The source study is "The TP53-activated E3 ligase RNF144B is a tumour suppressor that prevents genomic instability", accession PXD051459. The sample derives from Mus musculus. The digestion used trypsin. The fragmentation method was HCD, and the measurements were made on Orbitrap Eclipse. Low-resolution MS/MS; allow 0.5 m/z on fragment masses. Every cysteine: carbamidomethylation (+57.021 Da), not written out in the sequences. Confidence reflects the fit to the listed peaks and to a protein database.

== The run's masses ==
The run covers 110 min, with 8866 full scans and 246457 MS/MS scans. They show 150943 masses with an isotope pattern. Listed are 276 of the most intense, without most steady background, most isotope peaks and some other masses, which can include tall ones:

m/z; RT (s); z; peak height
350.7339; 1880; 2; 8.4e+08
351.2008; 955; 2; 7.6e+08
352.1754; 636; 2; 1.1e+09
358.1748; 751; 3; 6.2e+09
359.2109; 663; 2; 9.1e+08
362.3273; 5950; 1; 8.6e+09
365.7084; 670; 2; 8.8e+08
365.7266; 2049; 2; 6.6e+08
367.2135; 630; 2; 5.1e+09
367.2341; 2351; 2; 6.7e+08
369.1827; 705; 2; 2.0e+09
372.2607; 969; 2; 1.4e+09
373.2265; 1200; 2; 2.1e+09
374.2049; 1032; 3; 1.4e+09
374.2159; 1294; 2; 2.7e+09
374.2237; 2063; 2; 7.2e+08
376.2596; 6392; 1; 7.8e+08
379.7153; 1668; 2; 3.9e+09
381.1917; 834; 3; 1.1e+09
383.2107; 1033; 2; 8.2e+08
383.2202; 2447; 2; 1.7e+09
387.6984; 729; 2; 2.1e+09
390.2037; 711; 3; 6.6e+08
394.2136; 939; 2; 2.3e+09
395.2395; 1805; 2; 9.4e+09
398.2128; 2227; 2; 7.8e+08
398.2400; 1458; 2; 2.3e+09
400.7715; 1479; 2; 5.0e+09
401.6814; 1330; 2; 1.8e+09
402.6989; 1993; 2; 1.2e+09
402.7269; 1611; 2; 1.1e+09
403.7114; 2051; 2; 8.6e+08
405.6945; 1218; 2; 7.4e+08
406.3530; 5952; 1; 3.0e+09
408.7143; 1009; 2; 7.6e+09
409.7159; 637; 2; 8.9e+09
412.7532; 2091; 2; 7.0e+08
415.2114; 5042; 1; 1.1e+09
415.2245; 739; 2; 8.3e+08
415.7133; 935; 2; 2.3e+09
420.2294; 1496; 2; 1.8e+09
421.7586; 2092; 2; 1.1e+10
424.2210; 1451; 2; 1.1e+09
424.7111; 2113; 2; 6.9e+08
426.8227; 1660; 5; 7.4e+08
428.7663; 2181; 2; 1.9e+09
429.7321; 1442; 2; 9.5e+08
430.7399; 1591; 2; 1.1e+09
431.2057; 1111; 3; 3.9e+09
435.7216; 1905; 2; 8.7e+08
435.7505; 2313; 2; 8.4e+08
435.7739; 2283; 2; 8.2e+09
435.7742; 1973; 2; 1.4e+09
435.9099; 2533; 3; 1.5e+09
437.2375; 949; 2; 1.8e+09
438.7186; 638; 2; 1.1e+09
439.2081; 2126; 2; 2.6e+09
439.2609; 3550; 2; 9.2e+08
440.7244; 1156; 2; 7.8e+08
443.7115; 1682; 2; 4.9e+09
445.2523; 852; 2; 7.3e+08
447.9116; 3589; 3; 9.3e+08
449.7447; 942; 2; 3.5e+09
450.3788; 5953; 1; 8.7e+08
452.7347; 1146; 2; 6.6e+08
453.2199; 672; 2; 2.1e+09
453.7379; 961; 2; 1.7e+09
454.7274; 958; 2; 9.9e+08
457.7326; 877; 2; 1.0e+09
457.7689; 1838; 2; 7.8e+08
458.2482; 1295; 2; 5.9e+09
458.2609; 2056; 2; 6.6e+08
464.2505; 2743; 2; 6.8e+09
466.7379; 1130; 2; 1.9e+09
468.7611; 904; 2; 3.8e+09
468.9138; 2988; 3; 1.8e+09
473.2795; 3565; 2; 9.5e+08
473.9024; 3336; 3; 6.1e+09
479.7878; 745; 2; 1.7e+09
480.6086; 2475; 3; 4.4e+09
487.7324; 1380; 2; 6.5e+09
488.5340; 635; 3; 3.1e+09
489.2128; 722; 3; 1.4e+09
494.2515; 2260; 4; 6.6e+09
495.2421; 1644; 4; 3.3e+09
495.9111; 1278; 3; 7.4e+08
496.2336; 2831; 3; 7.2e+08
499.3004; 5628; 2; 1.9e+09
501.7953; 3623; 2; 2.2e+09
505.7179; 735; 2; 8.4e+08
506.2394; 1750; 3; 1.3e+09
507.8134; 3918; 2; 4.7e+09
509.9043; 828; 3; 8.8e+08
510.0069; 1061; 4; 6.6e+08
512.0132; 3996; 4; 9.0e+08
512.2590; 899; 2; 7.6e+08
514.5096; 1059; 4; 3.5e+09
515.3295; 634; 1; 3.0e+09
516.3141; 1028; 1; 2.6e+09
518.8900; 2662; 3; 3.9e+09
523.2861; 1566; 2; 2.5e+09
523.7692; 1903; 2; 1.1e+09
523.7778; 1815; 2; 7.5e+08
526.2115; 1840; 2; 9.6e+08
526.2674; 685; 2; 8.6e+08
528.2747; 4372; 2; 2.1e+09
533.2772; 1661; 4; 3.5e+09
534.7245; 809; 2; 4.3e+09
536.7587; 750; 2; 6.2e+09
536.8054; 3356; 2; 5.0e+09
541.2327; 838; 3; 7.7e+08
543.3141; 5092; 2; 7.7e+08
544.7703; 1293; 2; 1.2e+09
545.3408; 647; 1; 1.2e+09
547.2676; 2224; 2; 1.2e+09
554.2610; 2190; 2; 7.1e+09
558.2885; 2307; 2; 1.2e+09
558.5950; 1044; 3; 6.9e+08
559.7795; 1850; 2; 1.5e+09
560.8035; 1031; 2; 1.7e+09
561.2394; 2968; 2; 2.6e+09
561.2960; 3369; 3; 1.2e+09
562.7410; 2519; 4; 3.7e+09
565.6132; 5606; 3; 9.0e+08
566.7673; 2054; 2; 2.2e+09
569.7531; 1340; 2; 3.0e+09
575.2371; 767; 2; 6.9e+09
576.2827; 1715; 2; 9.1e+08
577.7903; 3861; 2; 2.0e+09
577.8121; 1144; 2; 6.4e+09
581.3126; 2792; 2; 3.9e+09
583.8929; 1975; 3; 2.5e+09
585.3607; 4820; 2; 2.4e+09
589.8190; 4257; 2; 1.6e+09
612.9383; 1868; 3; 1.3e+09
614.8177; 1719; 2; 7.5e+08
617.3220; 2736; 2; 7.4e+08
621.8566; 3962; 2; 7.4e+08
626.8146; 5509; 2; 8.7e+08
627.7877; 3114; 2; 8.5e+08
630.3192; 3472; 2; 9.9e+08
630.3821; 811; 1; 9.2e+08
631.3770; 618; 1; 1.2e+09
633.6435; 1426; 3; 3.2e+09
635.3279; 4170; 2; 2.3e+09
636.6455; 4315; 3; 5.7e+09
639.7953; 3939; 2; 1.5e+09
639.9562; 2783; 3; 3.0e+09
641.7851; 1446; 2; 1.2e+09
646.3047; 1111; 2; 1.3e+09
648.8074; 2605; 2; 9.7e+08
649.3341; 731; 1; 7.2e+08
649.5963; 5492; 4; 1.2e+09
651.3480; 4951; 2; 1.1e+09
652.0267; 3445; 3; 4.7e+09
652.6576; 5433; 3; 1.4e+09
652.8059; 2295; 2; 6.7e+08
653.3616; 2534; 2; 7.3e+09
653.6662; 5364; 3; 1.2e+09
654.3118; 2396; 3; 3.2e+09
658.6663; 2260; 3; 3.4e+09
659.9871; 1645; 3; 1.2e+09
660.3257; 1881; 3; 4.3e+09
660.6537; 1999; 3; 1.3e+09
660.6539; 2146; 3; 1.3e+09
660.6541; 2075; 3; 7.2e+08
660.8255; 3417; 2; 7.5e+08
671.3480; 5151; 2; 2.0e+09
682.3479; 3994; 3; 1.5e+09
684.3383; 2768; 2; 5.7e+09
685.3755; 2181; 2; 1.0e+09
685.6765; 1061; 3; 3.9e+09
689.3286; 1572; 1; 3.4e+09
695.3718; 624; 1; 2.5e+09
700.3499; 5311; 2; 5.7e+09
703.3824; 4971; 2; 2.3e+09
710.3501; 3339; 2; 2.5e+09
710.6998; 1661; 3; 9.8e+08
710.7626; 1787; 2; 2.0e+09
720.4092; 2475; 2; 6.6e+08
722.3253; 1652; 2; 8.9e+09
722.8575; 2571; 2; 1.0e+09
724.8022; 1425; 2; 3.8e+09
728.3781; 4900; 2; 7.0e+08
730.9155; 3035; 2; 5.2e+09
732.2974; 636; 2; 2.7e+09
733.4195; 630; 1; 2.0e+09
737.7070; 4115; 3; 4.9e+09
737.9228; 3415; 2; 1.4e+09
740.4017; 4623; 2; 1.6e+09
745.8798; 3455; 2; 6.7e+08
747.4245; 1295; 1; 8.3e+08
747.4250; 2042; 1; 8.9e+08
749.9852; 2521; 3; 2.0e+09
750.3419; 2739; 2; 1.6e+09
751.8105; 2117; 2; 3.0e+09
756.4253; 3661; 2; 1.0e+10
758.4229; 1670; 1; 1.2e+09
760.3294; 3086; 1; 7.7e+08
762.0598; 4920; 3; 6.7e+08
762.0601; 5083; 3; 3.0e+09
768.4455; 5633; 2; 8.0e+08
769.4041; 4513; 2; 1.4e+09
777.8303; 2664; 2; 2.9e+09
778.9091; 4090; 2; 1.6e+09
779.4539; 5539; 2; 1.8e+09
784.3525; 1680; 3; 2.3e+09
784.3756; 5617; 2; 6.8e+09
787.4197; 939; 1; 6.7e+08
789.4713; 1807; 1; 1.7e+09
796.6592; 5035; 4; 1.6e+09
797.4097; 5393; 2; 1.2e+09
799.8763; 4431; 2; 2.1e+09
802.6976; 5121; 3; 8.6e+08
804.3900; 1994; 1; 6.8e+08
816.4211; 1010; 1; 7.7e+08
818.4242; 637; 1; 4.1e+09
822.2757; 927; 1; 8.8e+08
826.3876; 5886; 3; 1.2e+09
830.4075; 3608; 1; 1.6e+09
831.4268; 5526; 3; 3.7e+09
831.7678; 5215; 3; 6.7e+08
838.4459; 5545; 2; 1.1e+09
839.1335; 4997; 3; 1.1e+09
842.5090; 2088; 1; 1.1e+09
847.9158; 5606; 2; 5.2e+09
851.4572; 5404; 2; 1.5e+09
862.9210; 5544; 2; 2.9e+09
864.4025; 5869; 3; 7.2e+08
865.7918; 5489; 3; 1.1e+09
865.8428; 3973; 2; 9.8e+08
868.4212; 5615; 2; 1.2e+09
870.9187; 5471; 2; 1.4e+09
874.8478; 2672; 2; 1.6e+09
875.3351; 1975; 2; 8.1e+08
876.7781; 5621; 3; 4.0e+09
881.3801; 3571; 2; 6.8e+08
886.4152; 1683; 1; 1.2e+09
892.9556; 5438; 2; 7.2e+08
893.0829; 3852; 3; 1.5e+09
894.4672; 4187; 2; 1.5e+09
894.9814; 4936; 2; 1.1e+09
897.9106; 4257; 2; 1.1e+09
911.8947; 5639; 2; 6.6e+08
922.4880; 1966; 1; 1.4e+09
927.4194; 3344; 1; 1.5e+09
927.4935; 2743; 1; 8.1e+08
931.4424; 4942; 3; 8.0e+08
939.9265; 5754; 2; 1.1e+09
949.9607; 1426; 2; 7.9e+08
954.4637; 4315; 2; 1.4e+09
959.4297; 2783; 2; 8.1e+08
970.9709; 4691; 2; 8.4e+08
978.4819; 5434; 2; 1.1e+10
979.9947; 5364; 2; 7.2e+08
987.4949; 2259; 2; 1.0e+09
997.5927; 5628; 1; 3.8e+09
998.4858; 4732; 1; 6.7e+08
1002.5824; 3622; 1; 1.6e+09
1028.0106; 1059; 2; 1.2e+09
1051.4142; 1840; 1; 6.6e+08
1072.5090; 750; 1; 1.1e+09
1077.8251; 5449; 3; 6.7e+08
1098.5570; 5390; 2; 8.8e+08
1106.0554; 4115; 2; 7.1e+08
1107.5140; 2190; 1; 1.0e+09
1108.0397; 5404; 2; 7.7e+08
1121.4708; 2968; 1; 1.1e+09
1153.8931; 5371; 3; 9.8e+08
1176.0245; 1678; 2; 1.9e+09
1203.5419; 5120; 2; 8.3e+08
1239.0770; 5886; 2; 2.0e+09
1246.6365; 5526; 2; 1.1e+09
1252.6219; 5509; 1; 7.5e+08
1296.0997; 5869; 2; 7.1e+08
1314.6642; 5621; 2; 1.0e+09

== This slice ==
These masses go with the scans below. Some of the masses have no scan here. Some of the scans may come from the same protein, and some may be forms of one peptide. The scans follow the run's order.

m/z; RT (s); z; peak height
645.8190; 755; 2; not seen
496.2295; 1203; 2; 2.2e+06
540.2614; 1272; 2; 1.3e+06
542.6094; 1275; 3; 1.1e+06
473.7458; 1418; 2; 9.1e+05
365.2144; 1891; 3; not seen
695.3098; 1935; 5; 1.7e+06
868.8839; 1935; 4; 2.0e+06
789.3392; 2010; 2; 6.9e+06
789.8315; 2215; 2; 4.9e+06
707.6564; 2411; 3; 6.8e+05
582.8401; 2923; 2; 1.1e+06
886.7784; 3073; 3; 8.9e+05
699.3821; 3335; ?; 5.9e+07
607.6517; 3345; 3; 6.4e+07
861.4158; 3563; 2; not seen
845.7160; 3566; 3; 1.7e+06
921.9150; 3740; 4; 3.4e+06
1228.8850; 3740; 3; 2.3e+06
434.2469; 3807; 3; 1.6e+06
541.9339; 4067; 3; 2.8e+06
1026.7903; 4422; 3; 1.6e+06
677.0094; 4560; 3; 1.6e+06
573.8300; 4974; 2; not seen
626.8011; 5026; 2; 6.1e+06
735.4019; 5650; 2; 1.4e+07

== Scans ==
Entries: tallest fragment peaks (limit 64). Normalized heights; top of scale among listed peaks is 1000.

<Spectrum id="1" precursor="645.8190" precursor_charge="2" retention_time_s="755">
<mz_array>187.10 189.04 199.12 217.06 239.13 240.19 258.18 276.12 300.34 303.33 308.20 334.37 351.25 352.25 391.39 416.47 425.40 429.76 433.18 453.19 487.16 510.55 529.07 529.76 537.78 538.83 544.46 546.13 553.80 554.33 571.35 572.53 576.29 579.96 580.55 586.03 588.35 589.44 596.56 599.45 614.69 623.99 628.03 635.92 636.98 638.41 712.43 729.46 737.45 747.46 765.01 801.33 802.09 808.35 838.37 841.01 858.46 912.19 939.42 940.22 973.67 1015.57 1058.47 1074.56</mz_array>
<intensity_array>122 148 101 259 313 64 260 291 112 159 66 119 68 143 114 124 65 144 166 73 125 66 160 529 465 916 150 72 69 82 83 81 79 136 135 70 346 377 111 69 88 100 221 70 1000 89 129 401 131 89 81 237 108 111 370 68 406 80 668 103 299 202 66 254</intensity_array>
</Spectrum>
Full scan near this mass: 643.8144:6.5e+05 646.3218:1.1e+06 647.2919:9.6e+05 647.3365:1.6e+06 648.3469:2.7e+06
Fragment matches: 303.33 (y2 +RK); 544.46 (y4 +QL); 729.46 (y6 +GQ); 858.46 (y7 +E); 429.76 (y7++); 973.67 (y8 +D); 1074.56 (y9 +T); 537.78 (y9++); 588.35 (y10++ +T); 217.06 (b2 +DT); 433.18 (b4 +TD); 712.43 (y6-NH3); 199.12 (b2-H2O); 189.04 (a2); 636.98 (precursor-H2O++)
Best candidate: DTTDEGQQLRK
Probability: 0.99
Source protein: Translation initiation factor eIF2B subunit epsilon (Eif2b5, Q8CHW4)

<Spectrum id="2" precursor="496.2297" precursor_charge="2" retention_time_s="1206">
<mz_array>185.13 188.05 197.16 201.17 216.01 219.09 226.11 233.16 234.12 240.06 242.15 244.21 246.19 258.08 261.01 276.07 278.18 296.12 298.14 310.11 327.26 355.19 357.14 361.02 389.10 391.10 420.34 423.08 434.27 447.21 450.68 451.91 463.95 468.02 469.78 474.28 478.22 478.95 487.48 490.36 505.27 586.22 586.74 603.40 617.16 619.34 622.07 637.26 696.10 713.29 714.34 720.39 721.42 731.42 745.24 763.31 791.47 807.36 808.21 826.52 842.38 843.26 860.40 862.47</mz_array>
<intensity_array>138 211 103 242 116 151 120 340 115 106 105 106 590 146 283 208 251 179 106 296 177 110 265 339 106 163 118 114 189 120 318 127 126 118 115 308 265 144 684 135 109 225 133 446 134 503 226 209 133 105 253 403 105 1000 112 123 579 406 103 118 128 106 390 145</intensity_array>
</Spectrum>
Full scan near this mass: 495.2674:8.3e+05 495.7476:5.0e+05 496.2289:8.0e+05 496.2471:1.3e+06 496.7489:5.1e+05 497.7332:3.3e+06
Fragment matches: 246.19 (y2 +AR); 474.28 (y4 +LD); 603.40 (y5 +E); 731.42 (y6 +Q); 860.40 (y7 +E); 261.01 (b2 +ME); 389.10 (b3 +Q); 714.34 (y6-NH3); 842.38 (y7-H2O); 233.16 (a2); 361.02 (a3 or y3); 487.48 (precursor-H2O++)
Best candidate: MEQELDAR
Probability: 0.99
Source protein: Golgin subfamily A member 1 (Golga1, Q9CW79)

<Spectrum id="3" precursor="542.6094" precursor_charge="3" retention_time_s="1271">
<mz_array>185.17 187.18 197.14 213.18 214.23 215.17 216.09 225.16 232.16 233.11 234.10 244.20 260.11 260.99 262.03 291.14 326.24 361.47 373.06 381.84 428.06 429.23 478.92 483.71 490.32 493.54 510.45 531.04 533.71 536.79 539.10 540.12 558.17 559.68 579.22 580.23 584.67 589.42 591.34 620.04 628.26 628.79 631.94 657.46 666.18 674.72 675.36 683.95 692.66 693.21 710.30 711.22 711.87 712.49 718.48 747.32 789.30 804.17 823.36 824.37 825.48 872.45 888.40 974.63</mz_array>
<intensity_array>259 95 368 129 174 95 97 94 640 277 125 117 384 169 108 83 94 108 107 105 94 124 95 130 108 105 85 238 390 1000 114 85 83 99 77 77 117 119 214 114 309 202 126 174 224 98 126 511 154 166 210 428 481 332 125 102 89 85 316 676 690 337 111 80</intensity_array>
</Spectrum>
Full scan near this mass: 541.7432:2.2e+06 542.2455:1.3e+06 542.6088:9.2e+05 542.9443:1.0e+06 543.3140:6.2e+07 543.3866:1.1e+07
Fragment matches: 260.11 (y2 +LK); 490.32 (y4 +ET); 589.42 (y5 +V); 718.48 (y6 +E); 974.63 (y8 +QQ); 584.67 (y10++ +GH); 628.26 (y11++ +S); 693.21 (y12++ +E); 683.95 (b12++); 225.16 (b2-NH3); 381.84 (b7-H2O++); 214.23 (a2); 536.79 (precursor-H2O+++)
Best candidate: QIESGHQQEVETLK
Probability: 0.99
Source protein: Phosphatidylinositol-3,5-bisphosphate 3-phosphatase MTMR3 (Mtmr3, Q8K296)

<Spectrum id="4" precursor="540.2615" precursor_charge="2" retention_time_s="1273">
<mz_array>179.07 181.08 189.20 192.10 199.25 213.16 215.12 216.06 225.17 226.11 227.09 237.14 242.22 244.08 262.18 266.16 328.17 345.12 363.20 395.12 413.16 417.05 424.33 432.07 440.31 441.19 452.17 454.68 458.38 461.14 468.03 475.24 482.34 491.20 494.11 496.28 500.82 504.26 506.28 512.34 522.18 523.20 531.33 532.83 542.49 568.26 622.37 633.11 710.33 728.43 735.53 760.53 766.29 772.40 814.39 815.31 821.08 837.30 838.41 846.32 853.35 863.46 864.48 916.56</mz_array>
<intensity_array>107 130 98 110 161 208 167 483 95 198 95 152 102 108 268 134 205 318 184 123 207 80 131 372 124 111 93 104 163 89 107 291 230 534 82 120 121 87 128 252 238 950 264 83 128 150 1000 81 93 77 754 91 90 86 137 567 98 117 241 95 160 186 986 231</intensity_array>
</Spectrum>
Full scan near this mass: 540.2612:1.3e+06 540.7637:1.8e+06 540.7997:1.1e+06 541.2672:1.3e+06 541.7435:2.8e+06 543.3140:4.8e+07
Fragment matches: 262.18 (y2 +SR); 363.20 (y3 +T); 523.20 (y4 +C); 622.37 (y5 +V); 735.53 (y6 +L); 864.48 (y7 +E); 216.06 (b2 +TN); 345.12 (b3 +E); 458.38 (b4 +L); 328.17 (b3-NH3); 440.31 (b4-H2O); 531.33 (precursor-H2O++)
Best candidate: TNELVCTSR
Probability: 0.99
Source protein: Golgin subfamily A member 4 (Golga4, Q91VW5)

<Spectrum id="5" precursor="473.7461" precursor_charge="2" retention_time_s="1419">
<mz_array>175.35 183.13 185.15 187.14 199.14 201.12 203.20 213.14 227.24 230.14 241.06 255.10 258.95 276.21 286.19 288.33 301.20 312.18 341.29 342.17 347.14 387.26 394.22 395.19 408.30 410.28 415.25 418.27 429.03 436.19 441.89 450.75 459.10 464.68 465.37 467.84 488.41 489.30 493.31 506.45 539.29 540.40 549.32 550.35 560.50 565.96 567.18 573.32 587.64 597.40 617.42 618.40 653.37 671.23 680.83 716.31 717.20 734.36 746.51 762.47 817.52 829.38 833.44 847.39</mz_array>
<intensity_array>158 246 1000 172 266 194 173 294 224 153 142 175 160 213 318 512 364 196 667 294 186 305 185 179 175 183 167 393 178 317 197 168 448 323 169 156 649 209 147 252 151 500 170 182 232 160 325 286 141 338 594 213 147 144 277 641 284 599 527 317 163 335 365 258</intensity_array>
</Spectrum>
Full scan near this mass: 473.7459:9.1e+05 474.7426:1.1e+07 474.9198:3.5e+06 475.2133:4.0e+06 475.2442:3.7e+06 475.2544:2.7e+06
Fragment matches: 175.35 (y1 +R); 288.33 (y2 +L); 387.26 (y3 +V); 488.41 (y4 +T); 617.42 (y5 +E); 746.51 (y6 +E); 817.52 (y7 +A); 201.12 (b2 +EA); 459.10 (b4 +EE); 183.13 (b2-H2O); 312.18 (b3-H2O); 464.68 (precursor-H2O++); 489.30 (y4 M+1); 618.40 (y5 M+1)
Best candidate: EAEETVLR
Probability: 0.99
Source protein: Golgin subfamily A member 4 (Golga4, Q91VW5)

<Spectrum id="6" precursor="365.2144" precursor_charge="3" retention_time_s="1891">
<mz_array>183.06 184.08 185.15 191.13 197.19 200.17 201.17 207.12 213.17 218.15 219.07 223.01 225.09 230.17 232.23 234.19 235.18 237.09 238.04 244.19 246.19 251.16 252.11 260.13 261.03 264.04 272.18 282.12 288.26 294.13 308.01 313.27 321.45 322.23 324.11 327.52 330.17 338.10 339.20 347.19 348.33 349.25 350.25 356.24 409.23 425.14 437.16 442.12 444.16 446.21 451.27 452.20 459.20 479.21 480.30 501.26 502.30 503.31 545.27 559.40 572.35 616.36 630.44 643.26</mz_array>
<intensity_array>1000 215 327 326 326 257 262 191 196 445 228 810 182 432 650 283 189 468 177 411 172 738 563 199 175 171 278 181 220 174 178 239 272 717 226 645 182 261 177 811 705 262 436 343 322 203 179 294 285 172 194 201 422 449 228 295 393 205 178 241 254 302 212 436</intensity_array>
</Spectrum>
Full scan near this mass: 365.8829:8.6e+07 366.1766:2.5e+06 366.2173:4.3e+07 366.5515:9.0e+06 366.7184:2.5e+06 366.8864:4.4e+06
Fragment matches: 459.20 (y3 +HFR); 572.35 (y4 +L); 643.26 (y5 +A); 251.16 (b2 +LH); 338.10 (b3 +S); 451.27 (b4 +L); 223.01 (a2); 322.23 (y2 or y5++)
Best candidate: LHSLALHFR
Probability: 0.80
Source protein: FERM domain-containing protein 4A (Frmd4a, Q8BIE6), if the peptide is right

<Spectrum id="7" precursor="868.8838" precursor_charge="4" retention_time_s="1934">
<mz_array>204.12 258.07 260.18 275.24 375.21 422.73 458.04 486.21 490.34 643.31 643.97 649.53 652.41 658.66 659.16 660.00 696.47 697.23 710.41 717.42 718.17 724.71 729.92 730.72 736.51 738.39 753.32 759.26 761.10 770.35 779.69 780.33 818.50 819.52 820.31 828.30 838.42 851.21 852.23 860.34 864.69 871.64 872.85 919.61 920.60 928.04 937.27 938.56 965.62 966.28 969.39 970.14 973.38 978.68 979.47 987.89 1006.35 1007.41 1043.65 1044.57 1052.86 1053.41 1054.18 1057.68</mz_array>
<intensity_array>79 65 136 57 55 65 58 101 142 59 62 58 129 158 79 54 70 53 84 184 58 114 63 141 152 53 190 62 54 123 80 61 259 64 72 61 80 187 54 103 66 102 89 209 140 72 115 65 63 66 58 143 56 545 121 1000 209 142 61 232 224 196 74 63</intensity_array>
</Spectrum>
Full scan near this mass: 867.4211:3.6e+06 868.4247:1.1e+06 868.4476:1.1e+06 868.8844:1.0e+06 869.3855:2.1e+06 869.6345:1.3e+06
Fragment matches: 260.18 (y2 +LK); 375.21 (y3 +D); 490.34 (y4 +D); 717.42 (y6 +NI); 818.50 (y7 +T); 919.61 (y8 +T); 1006.35 (y9 +S); 258.07 (b2 +EQ); 710.41 (b12++); 937.27 (b17++); 987.89 (b18++ +T); 1052.86 (b19++ +M); 643.31 (b5-NH3); 978.68 (b18-H2O++); 819.52 (y7 M+1); 920.60 (y8 M+1); 1007.41 (y9 M+1)
Best candidate: EQHQHSDLDSNQTHSAGTMTSSSSTTNIDDLK
Probability: 0.90
Source protein: Cytoskeleton-associated protein 5 (Ckap5, A2AGT5)

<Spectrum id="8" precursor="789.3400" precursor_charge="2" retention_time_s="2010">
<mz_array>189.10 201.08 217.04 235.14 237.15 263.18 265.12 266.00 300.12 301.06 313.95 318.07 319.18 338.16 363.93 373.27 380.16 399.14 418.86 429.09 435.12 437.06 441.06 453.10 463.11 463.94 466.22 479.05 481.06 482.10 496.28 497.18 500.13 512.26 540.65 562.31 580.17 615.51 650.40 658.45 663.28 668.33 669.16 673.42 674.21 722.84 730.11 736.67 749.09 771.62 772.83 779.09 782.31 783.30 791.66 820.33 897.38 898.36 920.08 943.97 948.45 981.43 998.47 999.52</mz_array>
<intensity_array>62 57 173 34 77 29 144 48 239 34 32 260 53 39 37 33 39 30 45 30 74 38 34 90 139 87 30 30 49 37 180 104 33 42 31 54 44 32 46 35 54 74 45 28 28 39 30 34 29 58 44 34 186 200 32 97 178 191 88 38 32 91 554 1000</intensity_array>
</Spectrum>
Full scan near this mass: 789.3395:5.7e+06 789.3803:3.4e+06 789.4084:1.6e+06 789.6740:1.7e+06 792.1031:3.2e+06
Fragment matches: 338.16 (y2 +YR); 496.28 (y4 +GT); 668.33 (y6 +GD); 782.31 (y7 +N); 897.38 (y8 +D); 998.47 (y9 +T); 217.04 (b2 +TD); 318.07 (b3 +T); 580.17 (b5 +YV); 650.40 (y6-H2O); 981.43 (y9-NH3); 300.12 (b3-H2O); 463.11 (b4-H2O); 562.31 (b5-H2O); 663.28 (b6-H2O); 189.10 (a2)
Best candidate: TDTYVTDNGDGTYR
Probability: 0.99
Source protein: Filamin-C (Flnc, Q8VHX6)

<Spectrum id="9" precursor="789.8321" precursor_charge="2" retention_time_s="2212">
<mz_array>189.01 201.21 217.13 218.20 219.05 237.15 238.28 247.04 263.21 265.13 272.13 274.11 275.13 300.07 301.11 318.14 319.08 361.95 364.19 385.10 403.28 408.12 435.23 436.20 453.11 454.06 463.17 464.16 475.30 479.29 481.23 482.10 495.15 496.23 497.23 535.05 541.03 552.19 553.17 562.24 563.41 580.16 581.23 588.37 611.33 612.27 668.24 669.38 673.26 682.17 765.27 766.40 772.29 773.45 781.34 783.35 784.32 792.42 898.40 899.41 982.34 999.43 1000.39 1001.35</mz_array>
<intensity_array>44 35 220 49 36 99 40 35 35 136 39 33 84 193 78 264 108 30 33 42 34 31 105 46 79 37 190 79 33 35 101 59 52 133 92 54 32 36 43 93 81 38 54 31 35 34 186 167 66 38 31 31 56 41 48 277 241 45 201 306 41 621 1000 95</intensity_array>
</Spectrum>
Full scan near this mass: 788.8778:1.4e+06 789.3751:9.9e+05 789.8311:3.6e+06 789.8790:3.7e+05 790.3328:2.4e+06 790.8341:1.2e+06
Relative to scan 8, the neutral mass is about 0.98 Da heavier. The peaks in common include scan 8's b2, b3, y4 and y6.
Fragment matches: 496.23 (y4); 611.33 (y5 +D); 668.24 (y6 +G); 783.35 (y7 +N[+0.9840]); 898.40 (y8 +D); 999.43 (y9 +T); 217.13 (b2 +TD); 318.14 (b3 +T); 481.23 (b4 +Y); 479.29 (y4-NH3); 765.27 (y7-H2O); 982.34 (y9-NH3); 300.07 (b3-H2O); 463.17 (b4-H2O); 562.24 (b5-H2O); 189.01 (a2); 552.19 (a5)
Best candidate: TDTYVTDN[+0.9840]GDGTYR
Probability: 0.90
Source protein: Filamin-C (Flnc, Q8VHX6)

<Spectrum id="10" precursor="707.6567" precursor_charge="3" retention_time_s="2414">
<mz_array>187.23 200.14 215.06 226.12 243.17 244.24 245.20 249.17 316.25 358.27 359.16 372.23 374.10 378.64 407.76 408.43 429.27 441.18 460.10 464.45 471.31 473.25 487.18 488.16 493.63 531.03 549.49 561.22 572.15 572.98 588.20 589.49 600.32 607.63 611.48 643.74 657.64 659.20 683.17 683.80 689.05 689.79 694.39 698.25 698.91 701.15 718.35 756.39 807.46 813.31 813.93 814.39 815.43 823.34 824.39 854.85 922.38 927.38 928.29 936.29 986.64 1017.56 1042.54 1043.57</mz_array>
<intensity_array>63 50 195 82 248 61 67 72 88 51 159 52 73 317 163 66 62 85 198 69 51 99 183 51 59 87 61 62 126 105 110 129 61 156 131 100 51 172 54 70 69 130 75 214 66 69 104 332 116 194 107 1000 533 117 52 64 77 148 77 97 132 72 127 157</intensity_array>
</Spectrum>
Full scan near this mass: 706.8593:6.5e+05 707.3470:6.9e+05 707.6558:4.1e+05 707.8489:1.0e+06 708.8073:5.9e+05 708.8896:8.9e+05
Fragment matches: 359.16 (y3 +PSR); 473.25 (y4 +N); 588.20 (y5 +D); 659.20 (y6 +A); 756.39 (y7 +P); 378.64 (y7++); 813.31 (y8 +G); 471.31 (y9++ +Q); 657.64 (y12++ +EED); 694.39 (b5); 807.46 (b6 +L); 936.29 (b7 +E); 683.17 (b11++)
Best candidate: KIECYLEEDQGPADNPSR
Probability: 0.99
Source protein: Centrosomal protein of 41 kDa (Cep41, Q99NF3)

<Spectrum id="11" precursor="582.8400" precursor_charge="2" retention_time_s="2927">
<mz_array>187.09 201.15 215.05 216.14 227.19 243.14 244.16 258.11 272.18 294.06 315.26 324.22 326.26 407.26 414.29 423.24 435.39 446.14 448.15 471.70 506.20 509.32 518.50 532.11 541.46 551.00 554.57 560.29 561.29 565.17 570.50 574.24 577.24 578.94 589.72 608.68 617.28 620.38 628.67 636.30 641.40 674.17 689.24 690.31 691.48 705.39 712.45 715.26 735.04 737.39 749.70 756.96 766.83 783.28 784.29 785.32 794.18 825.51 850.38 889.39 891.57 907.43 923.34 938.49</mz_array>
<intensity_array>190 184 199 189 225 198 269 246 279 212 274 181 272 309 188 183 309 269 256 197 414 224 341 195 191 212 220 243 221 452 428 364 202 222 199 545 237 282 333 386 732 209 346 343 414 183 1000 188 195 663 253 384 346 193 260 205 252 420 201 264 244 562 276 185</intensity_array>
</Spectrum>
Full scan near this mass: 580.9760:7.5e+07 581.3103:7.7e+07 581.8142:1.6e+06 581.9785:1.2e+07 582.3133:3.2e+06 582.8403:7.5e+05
Fragment matches: 272.18 (y2 +PR); 570.50 (y5 +QAV); 641.40 (y6 +A); 712.45 (y7 +A); 825.51 (y8 +L); 938.49 (y9 +I); 518.50 (y10++ +P); 227.19 (b2 +EP); 705.39 (b7-H2O); 574.24 (precursor-H2O++)
Best candidate: EPILAAQAVPR
Probability: 0.99
Source protein: N-alpha-acetyltransferase 80 (Naa80, Q9R123)

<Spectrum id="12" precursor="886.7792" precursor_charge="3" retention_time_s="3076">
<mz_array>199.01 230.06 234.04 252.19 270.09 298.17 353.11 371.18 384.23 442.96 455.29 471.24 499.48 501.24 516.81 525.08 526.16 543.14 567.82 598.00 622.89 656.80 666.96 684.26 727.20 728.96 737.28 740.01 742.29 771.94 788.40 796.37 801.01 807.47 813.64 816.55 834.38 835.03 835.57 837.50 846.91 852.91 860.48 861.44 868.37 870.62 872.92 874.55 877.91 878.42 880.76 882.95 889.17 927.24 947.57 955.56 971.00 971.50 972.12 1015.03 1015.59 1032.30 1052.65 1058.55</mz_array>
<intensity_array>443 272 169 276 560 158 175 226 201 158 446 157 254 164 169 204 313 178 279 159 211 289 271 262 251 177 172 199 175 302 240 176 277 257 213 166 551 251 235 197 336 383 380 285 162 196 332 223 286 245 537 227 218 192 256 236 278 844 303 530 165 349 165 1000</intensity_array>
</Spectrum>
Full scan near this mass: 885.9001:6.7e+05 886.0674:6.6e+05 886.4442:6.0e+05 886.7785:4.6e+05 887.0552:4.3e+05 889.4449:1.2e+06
Fragment matches: 737.28 (y7); 834.38 (y8 +P); 947.57 (y9 +L); 622.89 (y11++ +HC); 771.94 (y14++ +AQV); 872.92 (y16++ +TT); 971.00 (y18++ +PV); 852.91 (y25+++); 199.01 (b2 +TP); 270.09 (b3 +A); 371.18 (b4 +T); 543.14 (b6 +TA); 252.19 (b3-H2O); 353.11 (b4-H2O); 796.37 (b9-H2O); 846.91 (b17-H2O++ or y25-H2O+++); 880.76 (precursor-H2O+++)
Best candidate: TPATTASSPVTTAQVHCLPLSSSSTR at M+1
Probability: 0.90
Source protein: Nuclear factor NF-kappa-B p105 subunit (Nfkb1, P25799)

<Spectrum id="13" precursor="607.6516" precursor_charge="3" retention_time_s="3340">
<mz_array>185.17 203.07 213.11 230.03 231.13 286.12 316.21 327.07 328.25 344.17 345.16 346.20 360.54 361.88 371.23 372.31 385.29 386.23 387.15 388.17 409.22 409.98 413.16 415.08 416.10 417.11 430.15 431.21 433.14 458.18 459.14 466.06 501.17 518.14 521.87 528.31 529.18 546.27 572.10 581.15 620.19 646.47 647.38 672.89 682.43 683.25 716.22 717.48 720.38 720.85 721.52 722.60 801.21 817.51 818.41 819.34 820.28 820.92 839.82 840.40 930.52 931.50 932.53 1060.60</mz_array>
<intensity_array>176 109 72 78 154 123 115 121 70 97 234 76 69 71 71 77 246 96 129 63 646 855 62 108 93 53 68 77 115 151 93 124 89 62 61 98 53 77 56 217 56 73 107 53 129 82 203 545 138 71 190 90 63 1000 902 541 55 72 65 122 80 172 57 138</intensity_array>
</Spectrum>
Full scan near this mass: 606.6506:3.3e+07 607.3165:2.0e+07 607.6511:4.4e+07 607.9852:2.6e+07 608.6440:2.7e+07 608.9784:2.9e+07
Fragment matches: 385.29 (y3 +PIR); 720.38 (y6 +PTH); 817.51 (y7 +P); 409.22 (y7++); 930.52 (y8 +L); 466.06 (y8++); 581.15 (y10++ +TE); 646.47 (y11++ +M); 345.16 (b4); 458.18 (b5 +I); 672.89 (y12-H2O++); 327.07 (b4-H2O); 372.31 (b8-H2O++)
Best candidate: AASDIAMTELPPTHPIR at M+1
Probability: 0.90
Source protein: 14-3-3 protein epsilon (Ywhae, P62259)

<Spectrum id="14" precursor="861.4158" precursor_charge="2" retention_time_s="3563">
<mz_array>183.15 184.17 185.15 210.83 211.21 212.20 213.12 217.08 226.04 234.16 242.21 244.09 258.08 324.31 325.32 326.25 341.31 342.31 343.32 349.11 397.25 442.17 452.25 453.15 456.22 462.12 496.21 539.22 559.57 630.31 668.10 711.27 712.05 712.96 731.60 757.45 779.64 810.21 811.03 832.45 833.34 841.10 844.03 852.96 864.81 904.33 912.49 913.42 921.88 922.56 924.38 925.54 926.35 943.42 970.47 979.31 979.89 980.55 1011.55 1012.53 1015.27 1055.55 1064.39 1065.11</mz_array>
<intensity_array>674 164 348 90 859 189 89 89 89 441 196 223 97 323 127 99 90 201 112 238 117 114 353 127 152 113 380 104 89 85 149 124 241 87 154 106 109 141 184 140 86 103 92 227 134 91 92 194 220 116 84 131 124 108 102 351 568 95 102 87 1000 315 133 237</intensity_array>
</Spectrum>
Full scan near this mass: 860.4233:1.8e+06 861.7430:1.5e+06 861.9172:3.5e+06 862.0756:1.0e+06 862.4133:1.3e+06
Fragment matches: 234.16 (y2 +SK); 349.11 (y3 +D); 496.21 (y4 +F); 711.27 (y6 +SQ); 925.54 (y8 +DV); 211.21 (b2 +PL); 324.31 (b3 +L); 452.25 (b4 +Q); 539.22 (b5 +S); 912.49 (b8 +EED); 1011.55 (b9 +V); 217.08 (y2-NH3); 183.15 (a2); 453.15 (b4 M+1)
Best candidate: PLLQSEEDVSQFDSK
Probability: 0.99
Source protein: Ribosomal protein S6 kinase beta-1 (Rps6kb1, Q8BSK8)

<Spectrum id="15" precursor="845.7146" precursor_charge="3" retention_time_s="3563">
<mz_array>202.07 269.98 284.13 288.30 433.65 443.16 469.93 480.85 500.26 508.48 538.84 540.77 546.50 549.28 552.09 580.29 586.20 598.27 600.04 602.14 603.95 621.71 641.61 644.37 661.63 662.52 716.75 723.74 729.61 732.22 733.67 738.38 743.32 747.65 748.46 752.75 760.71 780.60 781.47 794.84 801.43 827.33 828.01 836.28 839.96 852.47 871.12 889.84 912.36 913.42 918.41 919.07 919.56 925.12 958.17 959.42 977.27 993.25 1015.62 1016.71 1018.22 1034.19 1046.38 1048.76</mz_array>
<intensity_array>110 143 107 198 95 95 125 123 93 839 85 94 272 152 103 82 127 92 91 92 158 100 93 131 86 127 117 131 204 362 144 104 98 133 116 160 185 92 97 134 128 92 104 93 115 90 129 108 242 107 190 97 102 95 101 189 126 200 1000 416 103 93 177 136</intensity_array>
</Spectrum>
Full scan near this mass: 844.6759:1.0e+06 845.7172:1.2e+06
Fragment matches: 546.50 (y5); 732.22 (y7 +AD); 918.41 (y8 +W); 1015.62 (y9 +P); 508.48 (y9++); 500.26 (b4); 959.42 (b8); 1046.38 (b9 +S); 603.95 (b10++ +C); 644.37 (y6-NH3); 827.33 (b7-NH3); 839.96 (precursor-H2O+++); 1016.71 (y9 M+1)
Best candidate: KLEENDDDSCLNSPWADNTALK
Probability: 0.99
Source protein: Cilia- and flagella-associated protein 298 (Cfap298, Q8BL95)

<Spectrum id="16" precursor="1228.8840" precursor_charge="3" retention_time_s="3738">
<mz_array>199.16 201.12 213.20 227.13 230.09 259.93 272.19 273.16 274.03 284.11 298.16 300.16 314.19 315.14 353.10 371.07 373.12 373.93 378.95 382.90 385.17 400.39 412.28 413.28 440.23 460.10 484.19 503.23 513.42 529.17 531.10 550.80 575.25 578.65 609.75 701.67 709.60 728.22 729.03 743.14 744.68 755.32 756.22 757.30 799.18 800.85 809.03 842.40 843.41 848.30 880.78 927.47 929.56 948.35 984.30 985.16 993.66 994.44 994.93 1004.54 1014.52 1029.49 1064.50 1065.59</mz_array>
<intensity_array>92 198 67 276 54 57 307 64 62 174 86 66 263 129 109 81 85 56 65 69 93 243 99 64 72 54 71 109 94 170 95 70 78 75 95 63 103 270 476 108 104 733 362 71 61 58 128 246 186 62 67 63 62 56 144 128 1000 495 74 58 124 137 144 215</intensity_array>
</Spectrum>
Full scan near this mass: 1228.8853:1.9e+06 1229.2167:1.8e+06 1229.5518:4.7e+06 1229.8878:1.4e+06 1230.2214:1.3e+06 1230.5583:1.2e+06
Fragment matches: 272.19 (y2 +PR); 400.39 (y3 +Q); 529.17 (y4 +E); 755.32 (y6 +PE); 842.40 (y7 +S); 993.66 (y18++); 201.12 (b2 +AE); 314.19 (b3 +L); 927.47 (b9); 1064.50 (b10 or y20++); 756.22 (y6 M+1)
Best candidate: AELVCLSGPHPVPEAAAPEGSCPDSGPCSPEEQPR
Probability: 0.90
Source protein: Esterase OVCA2 (Ovca2, Q9D7E3)

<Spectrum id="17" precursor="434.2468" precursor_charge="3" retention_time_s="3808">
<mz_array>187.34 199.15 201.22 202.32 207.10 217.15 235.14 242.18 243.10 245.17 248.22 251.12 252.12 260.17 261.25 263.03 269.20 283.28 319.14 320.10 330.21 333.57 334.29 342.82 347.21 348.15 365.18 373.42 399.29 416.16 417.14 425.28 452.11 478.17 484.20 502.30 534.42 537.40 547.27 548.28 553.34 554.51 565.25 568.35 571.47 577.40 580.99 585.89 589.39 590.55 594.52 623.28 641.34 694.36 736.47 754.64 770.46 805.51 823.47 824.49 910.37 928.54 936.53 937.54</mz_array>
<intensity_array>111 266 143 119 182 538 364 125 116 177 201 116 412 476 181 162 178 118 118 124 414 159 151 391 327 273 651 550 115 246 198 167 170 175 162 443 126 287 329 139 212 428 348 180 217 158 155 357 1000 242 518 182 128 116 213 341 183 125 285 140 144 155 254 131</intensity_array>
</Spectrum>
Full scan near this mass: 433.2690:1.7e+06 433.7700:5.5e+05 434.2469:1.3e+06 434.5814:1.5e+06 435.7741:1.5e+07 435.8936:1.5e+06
Fragment matches: 260.17 (y2 +LK); 373.42 (y3 +L); 187.34 (y3++); 502.30 (y4 +E); 589.39 (y5 +S); 736.47 (y6 +F); 823.47 (y7 +S); 936.53 (y8 +L); 537.40 (y9++ +H); 594.52 (y10++ +N); 365.18 (b3 +LNH); 565.25 (b5 +LS); 283.28 (b5++); 242.18 (y2-H2O); 347.21 (b3-H2O); 694.36 (b6-H2O); 590.55 (y5 M+1); 824.49 (y7 M+1); 937.54 (y8 M+1)
Best candidate: LNHLSFSELLK
Probability: 0.99
Source protein: Trafficking protein particle complex 8 (Trappc8, A0A286YCX6)

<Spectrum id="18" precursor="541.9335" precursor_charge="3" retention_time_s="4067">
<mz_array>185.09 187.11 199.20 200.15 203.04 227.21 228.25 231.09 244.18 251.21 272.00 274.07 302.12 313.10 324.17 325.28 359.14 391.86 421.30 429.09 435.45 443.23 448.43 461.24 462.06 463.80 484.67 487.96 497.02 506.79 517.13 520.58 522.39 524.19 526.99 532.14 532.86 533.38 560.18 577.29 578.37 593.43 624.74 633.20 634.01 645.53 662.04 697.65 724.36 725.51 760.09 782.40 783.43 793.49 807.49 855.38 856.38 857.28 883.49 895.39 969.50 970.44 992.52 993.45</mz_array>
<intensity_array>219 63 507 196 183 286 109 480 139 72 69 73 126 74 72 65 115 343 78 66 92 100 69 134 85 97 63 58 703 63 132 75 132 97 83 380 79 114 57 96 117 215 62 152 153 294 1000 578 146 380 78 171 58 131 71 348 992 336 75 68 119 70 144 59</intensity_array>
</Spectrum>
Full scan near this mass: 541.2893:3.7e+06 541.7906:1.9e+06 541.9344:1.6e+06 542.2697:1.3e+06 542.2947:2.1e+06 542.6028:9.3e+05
Fragment matches: 461.24 (y5); 532.14 (y6 +A); 782.40 (y8 +HI); 391.86 (y8++); 895.39 (y9 +L); 448.43 (y9++); 992.52 (y10 +P); 497.02 (y10++); 633.20 (y12++ +WS); 662.04 (y13++ +G); 697.65 (y14++ +A); 231.09 (b2 +DD); 302.12 (b3 +A); 359.14 (b4 +G); 725.51 (b15++); 443.23 (y5-H2O); 487.96 (y10-H2O++); 203.04 (a2); 274.07 (a3); 783.43 (y8 M+1); 993.45 (y10 M+1)
Best candidate: DDAGWSPLHIAASAGR
Probability: 0.99
Source protein: 26S proteasome non-ATPase regulatory subunit 10 (Psmd10, Q9Z2X2)

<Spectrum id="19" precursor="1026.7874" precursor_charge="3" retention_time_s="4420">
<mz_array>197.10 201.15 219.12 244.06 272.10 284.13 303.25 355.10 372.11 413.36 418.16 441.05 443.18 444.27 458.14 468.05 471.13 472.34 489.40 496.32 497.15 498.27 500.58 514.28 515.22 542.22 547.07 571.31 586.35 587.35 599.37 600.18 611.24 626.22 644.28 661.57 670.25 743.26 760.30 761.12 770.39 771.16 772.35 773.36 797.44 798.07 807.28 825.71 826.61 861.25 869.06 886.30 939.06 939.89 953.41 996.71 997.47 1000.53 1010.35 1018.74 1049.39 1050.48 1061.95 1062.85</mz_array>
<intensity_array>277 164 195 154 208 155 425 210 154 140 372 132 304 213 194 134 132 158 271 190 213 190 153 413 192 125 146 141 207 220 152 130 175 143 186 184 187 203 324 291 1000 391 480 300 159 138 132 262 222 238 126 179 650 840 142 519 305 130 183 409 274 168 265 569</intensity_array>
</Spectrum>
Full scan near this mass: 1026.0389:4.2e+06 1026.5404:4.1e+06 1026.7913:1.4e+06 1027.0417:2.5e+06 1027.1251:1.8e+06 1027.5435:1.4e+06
Fragment matches: 303.25 (y2 +RK); 489.40 (y4 +AD); 772.35 (y6 +PW); 886.30 (y7 +N); 1049.39 (y8 +Y); 825.71 (y14++); 861.25 (y15++ +A); 939.06 (y17++ +GV); 996.71 (y18++ +N[+0.9840]); 1061.95 (y19++ +M); 219.12 (b2 +MS); 547.07 (b5 +AQE); 760.30 (b7 +NV); 272.10 (b3-H2O); 644.28 (b6-NH3); 743.26 (b7-NH3); 418.16 (y3 or b4); 773.36 (y6 M+1); 1050.48 (y8 M+1)
Best candidate: MSAQENVPVMN[+0.9840]GVAGPDSEDYNPWADRK
Probability: 0.65
Could also be: MSAQENVPVMNGVAGPDSEDYN[+0.9840]PWADRK (0.25)
Positional isomers that this scan does not fully resolve.
Source protein: BAR/IMD domain-containing adapter protein 2 (Baiap2, Q8BKX1)

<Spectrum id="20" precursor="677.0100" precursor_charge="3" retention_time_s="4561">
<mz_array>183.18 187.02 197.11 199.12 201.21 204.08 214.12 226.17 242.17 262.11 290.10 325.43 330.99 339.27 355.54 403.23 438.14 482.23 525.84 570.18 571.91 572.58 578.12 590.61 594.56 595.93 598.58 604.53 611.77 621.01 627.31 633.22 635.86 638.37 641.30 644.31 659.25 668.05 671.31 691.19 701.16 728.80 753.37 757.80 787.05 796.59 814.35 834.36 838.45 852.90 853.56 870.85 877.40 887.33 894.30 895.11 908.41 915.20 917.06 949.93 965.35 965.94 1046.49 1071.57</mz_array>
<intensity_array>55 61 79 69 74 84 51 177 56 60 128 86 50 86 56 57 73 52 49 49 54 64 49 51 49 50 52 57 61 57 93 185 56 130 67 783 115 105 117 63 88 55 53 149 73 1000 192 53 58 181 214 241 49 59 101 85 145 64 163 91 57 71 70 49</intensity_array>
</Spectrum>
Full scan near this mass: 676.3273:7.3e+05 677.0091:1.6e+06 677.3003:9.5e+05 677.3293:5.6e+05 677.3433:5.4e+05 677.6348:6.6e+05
Fragment matches: 204.08 (y2 +GK); 633.22 (y5 +WQD); 691.19 (y11++); 796.59 (y13++ +PI); 852.90 (y14++ +L); 917.06 (y15++ +Q); 965.35 (y16++ +P); 644.31 (y16+++); 197.11 (b2 +VP); 438.14 (b4 +QL); 887.33 (y7-NH3); 908.41 (y15-NH3++ or y15-H2O++); 671.31 (precursor-H2O+++)
Best candidate: VPQLPITN[+0.9840]FNRDWQDGK
Probability: 0.50
Could also be: VPQLPITNFN[+0.9840]RDWQDGK (0.40)
Positional isomers that this scan does not fully resolve.
Source protein: Filamin-C (Flnc, Q8VHX6)

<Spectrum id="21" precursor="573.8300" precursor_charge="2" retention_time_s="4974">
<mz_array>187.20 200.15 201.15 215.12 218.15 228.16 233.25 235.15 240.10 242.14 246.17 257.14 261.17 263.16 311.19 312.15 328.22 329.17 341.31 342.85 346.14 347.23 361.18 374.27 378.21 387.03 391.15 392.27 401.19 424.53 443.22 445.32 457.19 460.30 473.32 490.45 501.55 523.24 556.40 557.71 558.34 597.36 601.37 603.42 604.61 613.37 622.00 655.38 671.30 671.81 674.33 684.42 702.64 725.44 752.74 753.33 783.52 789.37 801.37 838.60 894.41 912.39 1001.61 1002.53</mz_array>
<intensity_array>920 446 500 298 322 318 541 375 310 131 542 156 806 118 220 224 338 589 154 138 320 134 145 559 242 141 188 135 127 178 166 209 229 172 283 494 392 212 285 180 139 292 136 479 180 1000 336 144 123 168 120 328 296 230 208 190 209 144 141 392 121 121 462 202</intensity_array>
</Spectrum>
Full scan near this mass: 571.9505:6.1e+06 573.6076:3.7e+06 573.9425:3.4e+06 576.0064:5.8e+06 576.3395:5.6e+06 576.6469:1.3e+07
Fragment matches: 218.15 (y2 +QA); 346.14 (y3 +Q); 674.33 (y6 +QTV); 261.17 (b2 +LF); 374.27 (b3 +L); 473.32 (b4 +V); 601.37 (b5 +Q); 801.37 (b7 +TV); 200.15 (y2-H2O); 328.22 (y3-H2O); 684.42 (b6-H2O); 783.52 (b7-H2O); 233.25 (a2); 445.32 (y4 or a4)
Best candidate: LFLVQTVQQA
Probability: 0.99
Source protein: Latexin (Lxn, P70202)

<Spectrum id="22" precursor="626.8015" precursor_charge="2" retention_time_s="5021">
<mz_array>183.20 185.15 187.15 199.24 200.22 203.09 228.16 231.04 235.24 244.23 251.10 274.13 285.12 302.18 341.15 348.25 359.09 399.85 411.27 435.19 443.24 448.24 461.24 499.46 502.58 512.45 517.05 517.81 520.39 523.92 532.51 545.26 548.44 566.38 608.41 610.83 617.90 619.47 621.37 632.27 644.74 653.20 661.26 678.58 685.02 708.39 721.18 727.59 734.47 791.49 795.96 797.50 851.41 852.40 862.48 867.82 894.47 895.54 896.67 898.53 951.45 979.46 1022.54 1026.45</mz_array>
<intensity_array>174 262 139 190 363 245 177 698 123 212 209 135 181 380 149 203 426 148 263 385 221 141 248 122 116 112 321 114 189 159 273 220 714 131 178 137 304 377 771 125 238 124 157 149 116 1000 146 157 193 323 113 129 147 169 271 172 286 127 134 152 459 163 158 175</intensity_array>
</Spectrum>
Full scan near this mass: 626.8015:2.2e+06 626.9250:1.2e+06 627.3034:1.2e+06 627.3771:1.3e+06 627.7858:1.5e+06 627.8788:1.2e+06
Compared with scan 18, this peptide measures about 371.19 Da lighter. Shared peaks include scan 18's b2, b3 and b4. Moved by the same mass: that scan's y8 to 411.27 (y4 here), y10 to 621.37 (y6 here).
Fragment matches: 411.27 (y4); 621.37 (y6 +PL); 708.39 (y7 +S); 894.47 (y8 +W); 951.45 (y9 +G); 1022.54 (y10 +A); 231.04 (b2 +DD); 302.18 (b3 +A); 359.09 (b4 +G); 545.26 (b5 +W); 632.27 (b6 +S); 979.46 (b9 +PLH); 341.15 (b4-H2O); 203.09 (a2); 274.13 (y3 or a3); 617.90 (precursor-H2O++); 895.54 (y8 M+1)
Best candidate: DDAGWSPLHIAA
Probability: 0.99
Source protein: 26S proteasome non-ATPase regulatory subunit 10 (Psmd10, Q9Z2X2)

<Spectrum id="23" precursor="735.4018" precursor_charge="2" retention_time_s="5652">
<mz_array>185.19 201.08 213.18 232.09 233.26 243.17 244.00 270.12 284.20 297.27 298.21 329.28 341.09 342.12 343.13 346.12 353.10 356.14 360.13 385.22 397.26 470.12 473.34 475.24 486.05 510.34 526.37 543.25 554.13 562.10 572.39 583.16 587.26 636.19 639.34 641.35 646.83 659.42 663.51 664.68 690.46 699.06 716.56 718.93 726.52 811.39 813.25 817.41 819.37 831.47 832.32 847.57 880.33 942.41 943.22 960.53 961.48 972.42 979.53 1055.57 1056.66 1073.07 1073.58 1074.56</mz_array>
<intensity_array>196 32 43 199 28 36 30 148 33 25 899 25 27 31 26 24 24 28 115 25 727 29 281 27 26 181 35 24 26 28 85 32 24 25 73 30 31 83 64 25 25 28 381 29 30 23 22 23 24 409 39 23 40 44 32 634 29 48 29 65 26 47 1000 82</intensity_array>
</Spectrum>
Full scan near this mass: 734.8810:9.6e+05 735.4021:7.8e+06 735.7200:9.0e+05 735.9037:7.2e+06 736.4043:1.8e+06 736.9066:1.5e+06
Fragment matches: 232.09 (y2 +GR); 475.24 (y4 +QD); 659.42 (y6 +AI); 972.42 (y9 +LAE); 1073.58 (y10 +T); 201.08 (b2 +TV); 397.26 (b4 +VP); 811.39 (b8); 641.35 (y6-H2O); 1055.57 (y10-H2O); 1074.56 (y10 M+1)
Best candidate: TVVPTLAEAIQDGR
Probability: 0.45
Could also be: TVPVTLAEAIQDGR (0.25); TVVPLTAEAIQDGR (0.20)
Two adjacent residues could be the other way round.
Source protein: DNA fragmentation factor subunit beta (Dffb, O54788), if the peptide is right

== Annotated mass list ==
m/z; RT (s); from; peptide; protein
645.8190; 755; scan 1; DTTDEGQQLRK; Eif2b5
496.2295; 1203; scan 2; MEQELDAR; Golga1
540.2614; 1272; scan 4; TNELVCTSR; Golga4
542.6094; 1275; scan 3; QIESGHQQEVETLK; Mtmr3
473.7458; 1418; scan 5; EAEETVLR; Golga4
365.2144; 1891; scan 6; LHSLALHFR (uncertain); Frmd4a, if the peptide is right
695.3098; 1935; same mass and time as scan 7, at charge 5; EQHQHSDLDSNQTHSAGTMTSSSSTTNIDDLK; Ckap5
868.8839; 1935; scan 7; EQHQHSDLDSNQTHSAGTMTSSSSTTNIDDLK; Ckap5
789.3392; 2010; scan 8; TDTYVTDNGDGTYR; Flnc
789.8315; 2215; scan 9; TDTYVTDN[+0.9840]GDGTYR; Flnc
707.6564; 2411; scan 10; KIECYLEEDQGPADNPSR; Cep41
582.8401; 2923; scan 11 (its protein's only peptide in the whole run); EPILAAQAVPR; Naa80 (rests on one peptide)
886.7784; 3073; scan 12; TPATTASSPVTTAQVHCLPLSSSSTR at M+1; Nfkb1
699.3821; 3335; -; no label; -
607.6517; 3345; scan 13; AASDIAMTELPPTHPIR at M+1; Ywhae
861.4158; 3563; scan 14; PLLQSEEDVSQFDSK; Rps6kb1
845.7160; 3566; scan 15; KLEENDDDSCLNSPWADNTALK; Cfap298
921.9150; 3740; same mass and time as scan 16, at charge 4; AELVCLSGPHPVPEAAAPEGSCPDSGPCSPEEQPR; Ovca2
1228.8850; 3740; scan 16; AELVCLSGPHPVPEAAAPEGSCPDSGPCSPEEQPR; Ovca2
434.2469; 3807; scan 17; LNHLSFSELLK; Trappc8
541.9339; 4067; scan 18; DDAGWSPLHIAASAGR; Psmd10
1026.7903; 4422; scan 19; MSAQENVPVMN[+0.9840]GVAGPDSEDYNPWADRK (site uncertain); Baiap2
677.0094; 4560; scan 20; VPQLPITN[+0.9840]FNRDWQDGK (site uncertain); Flnc
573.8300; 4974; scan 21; LFLVQTVQQA; Lxn
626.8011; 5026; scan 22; DDAGWSPLHIAA; Psmd10
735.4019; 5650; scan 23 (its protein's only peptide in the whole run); TVVPTLAEAIQDGR (only a guess); Dffb, if the peptide is right (rests on one peptide)

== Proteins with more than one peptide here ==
- Scans 4 and 5: 2 peptides of Golgin subfamily A member 4 (Golga4, Q91VW5). These scans cover residues 1247-1255 and 1597-1604 of its 2238 residues.
- Scans 8, 9 and 20: 2 peptides of Filamin-C (Flnc, Q8VHX6). These scans cover residues 174-190 and 1301-1314 of its 2726 residues.
- Scans 18 and 22: 2 peptides of 26S proteasome non-ATPase regulatory subunit 10 (Psmd10, Q9Z2X2). These scans cover residues 70-85 of its 231 residues.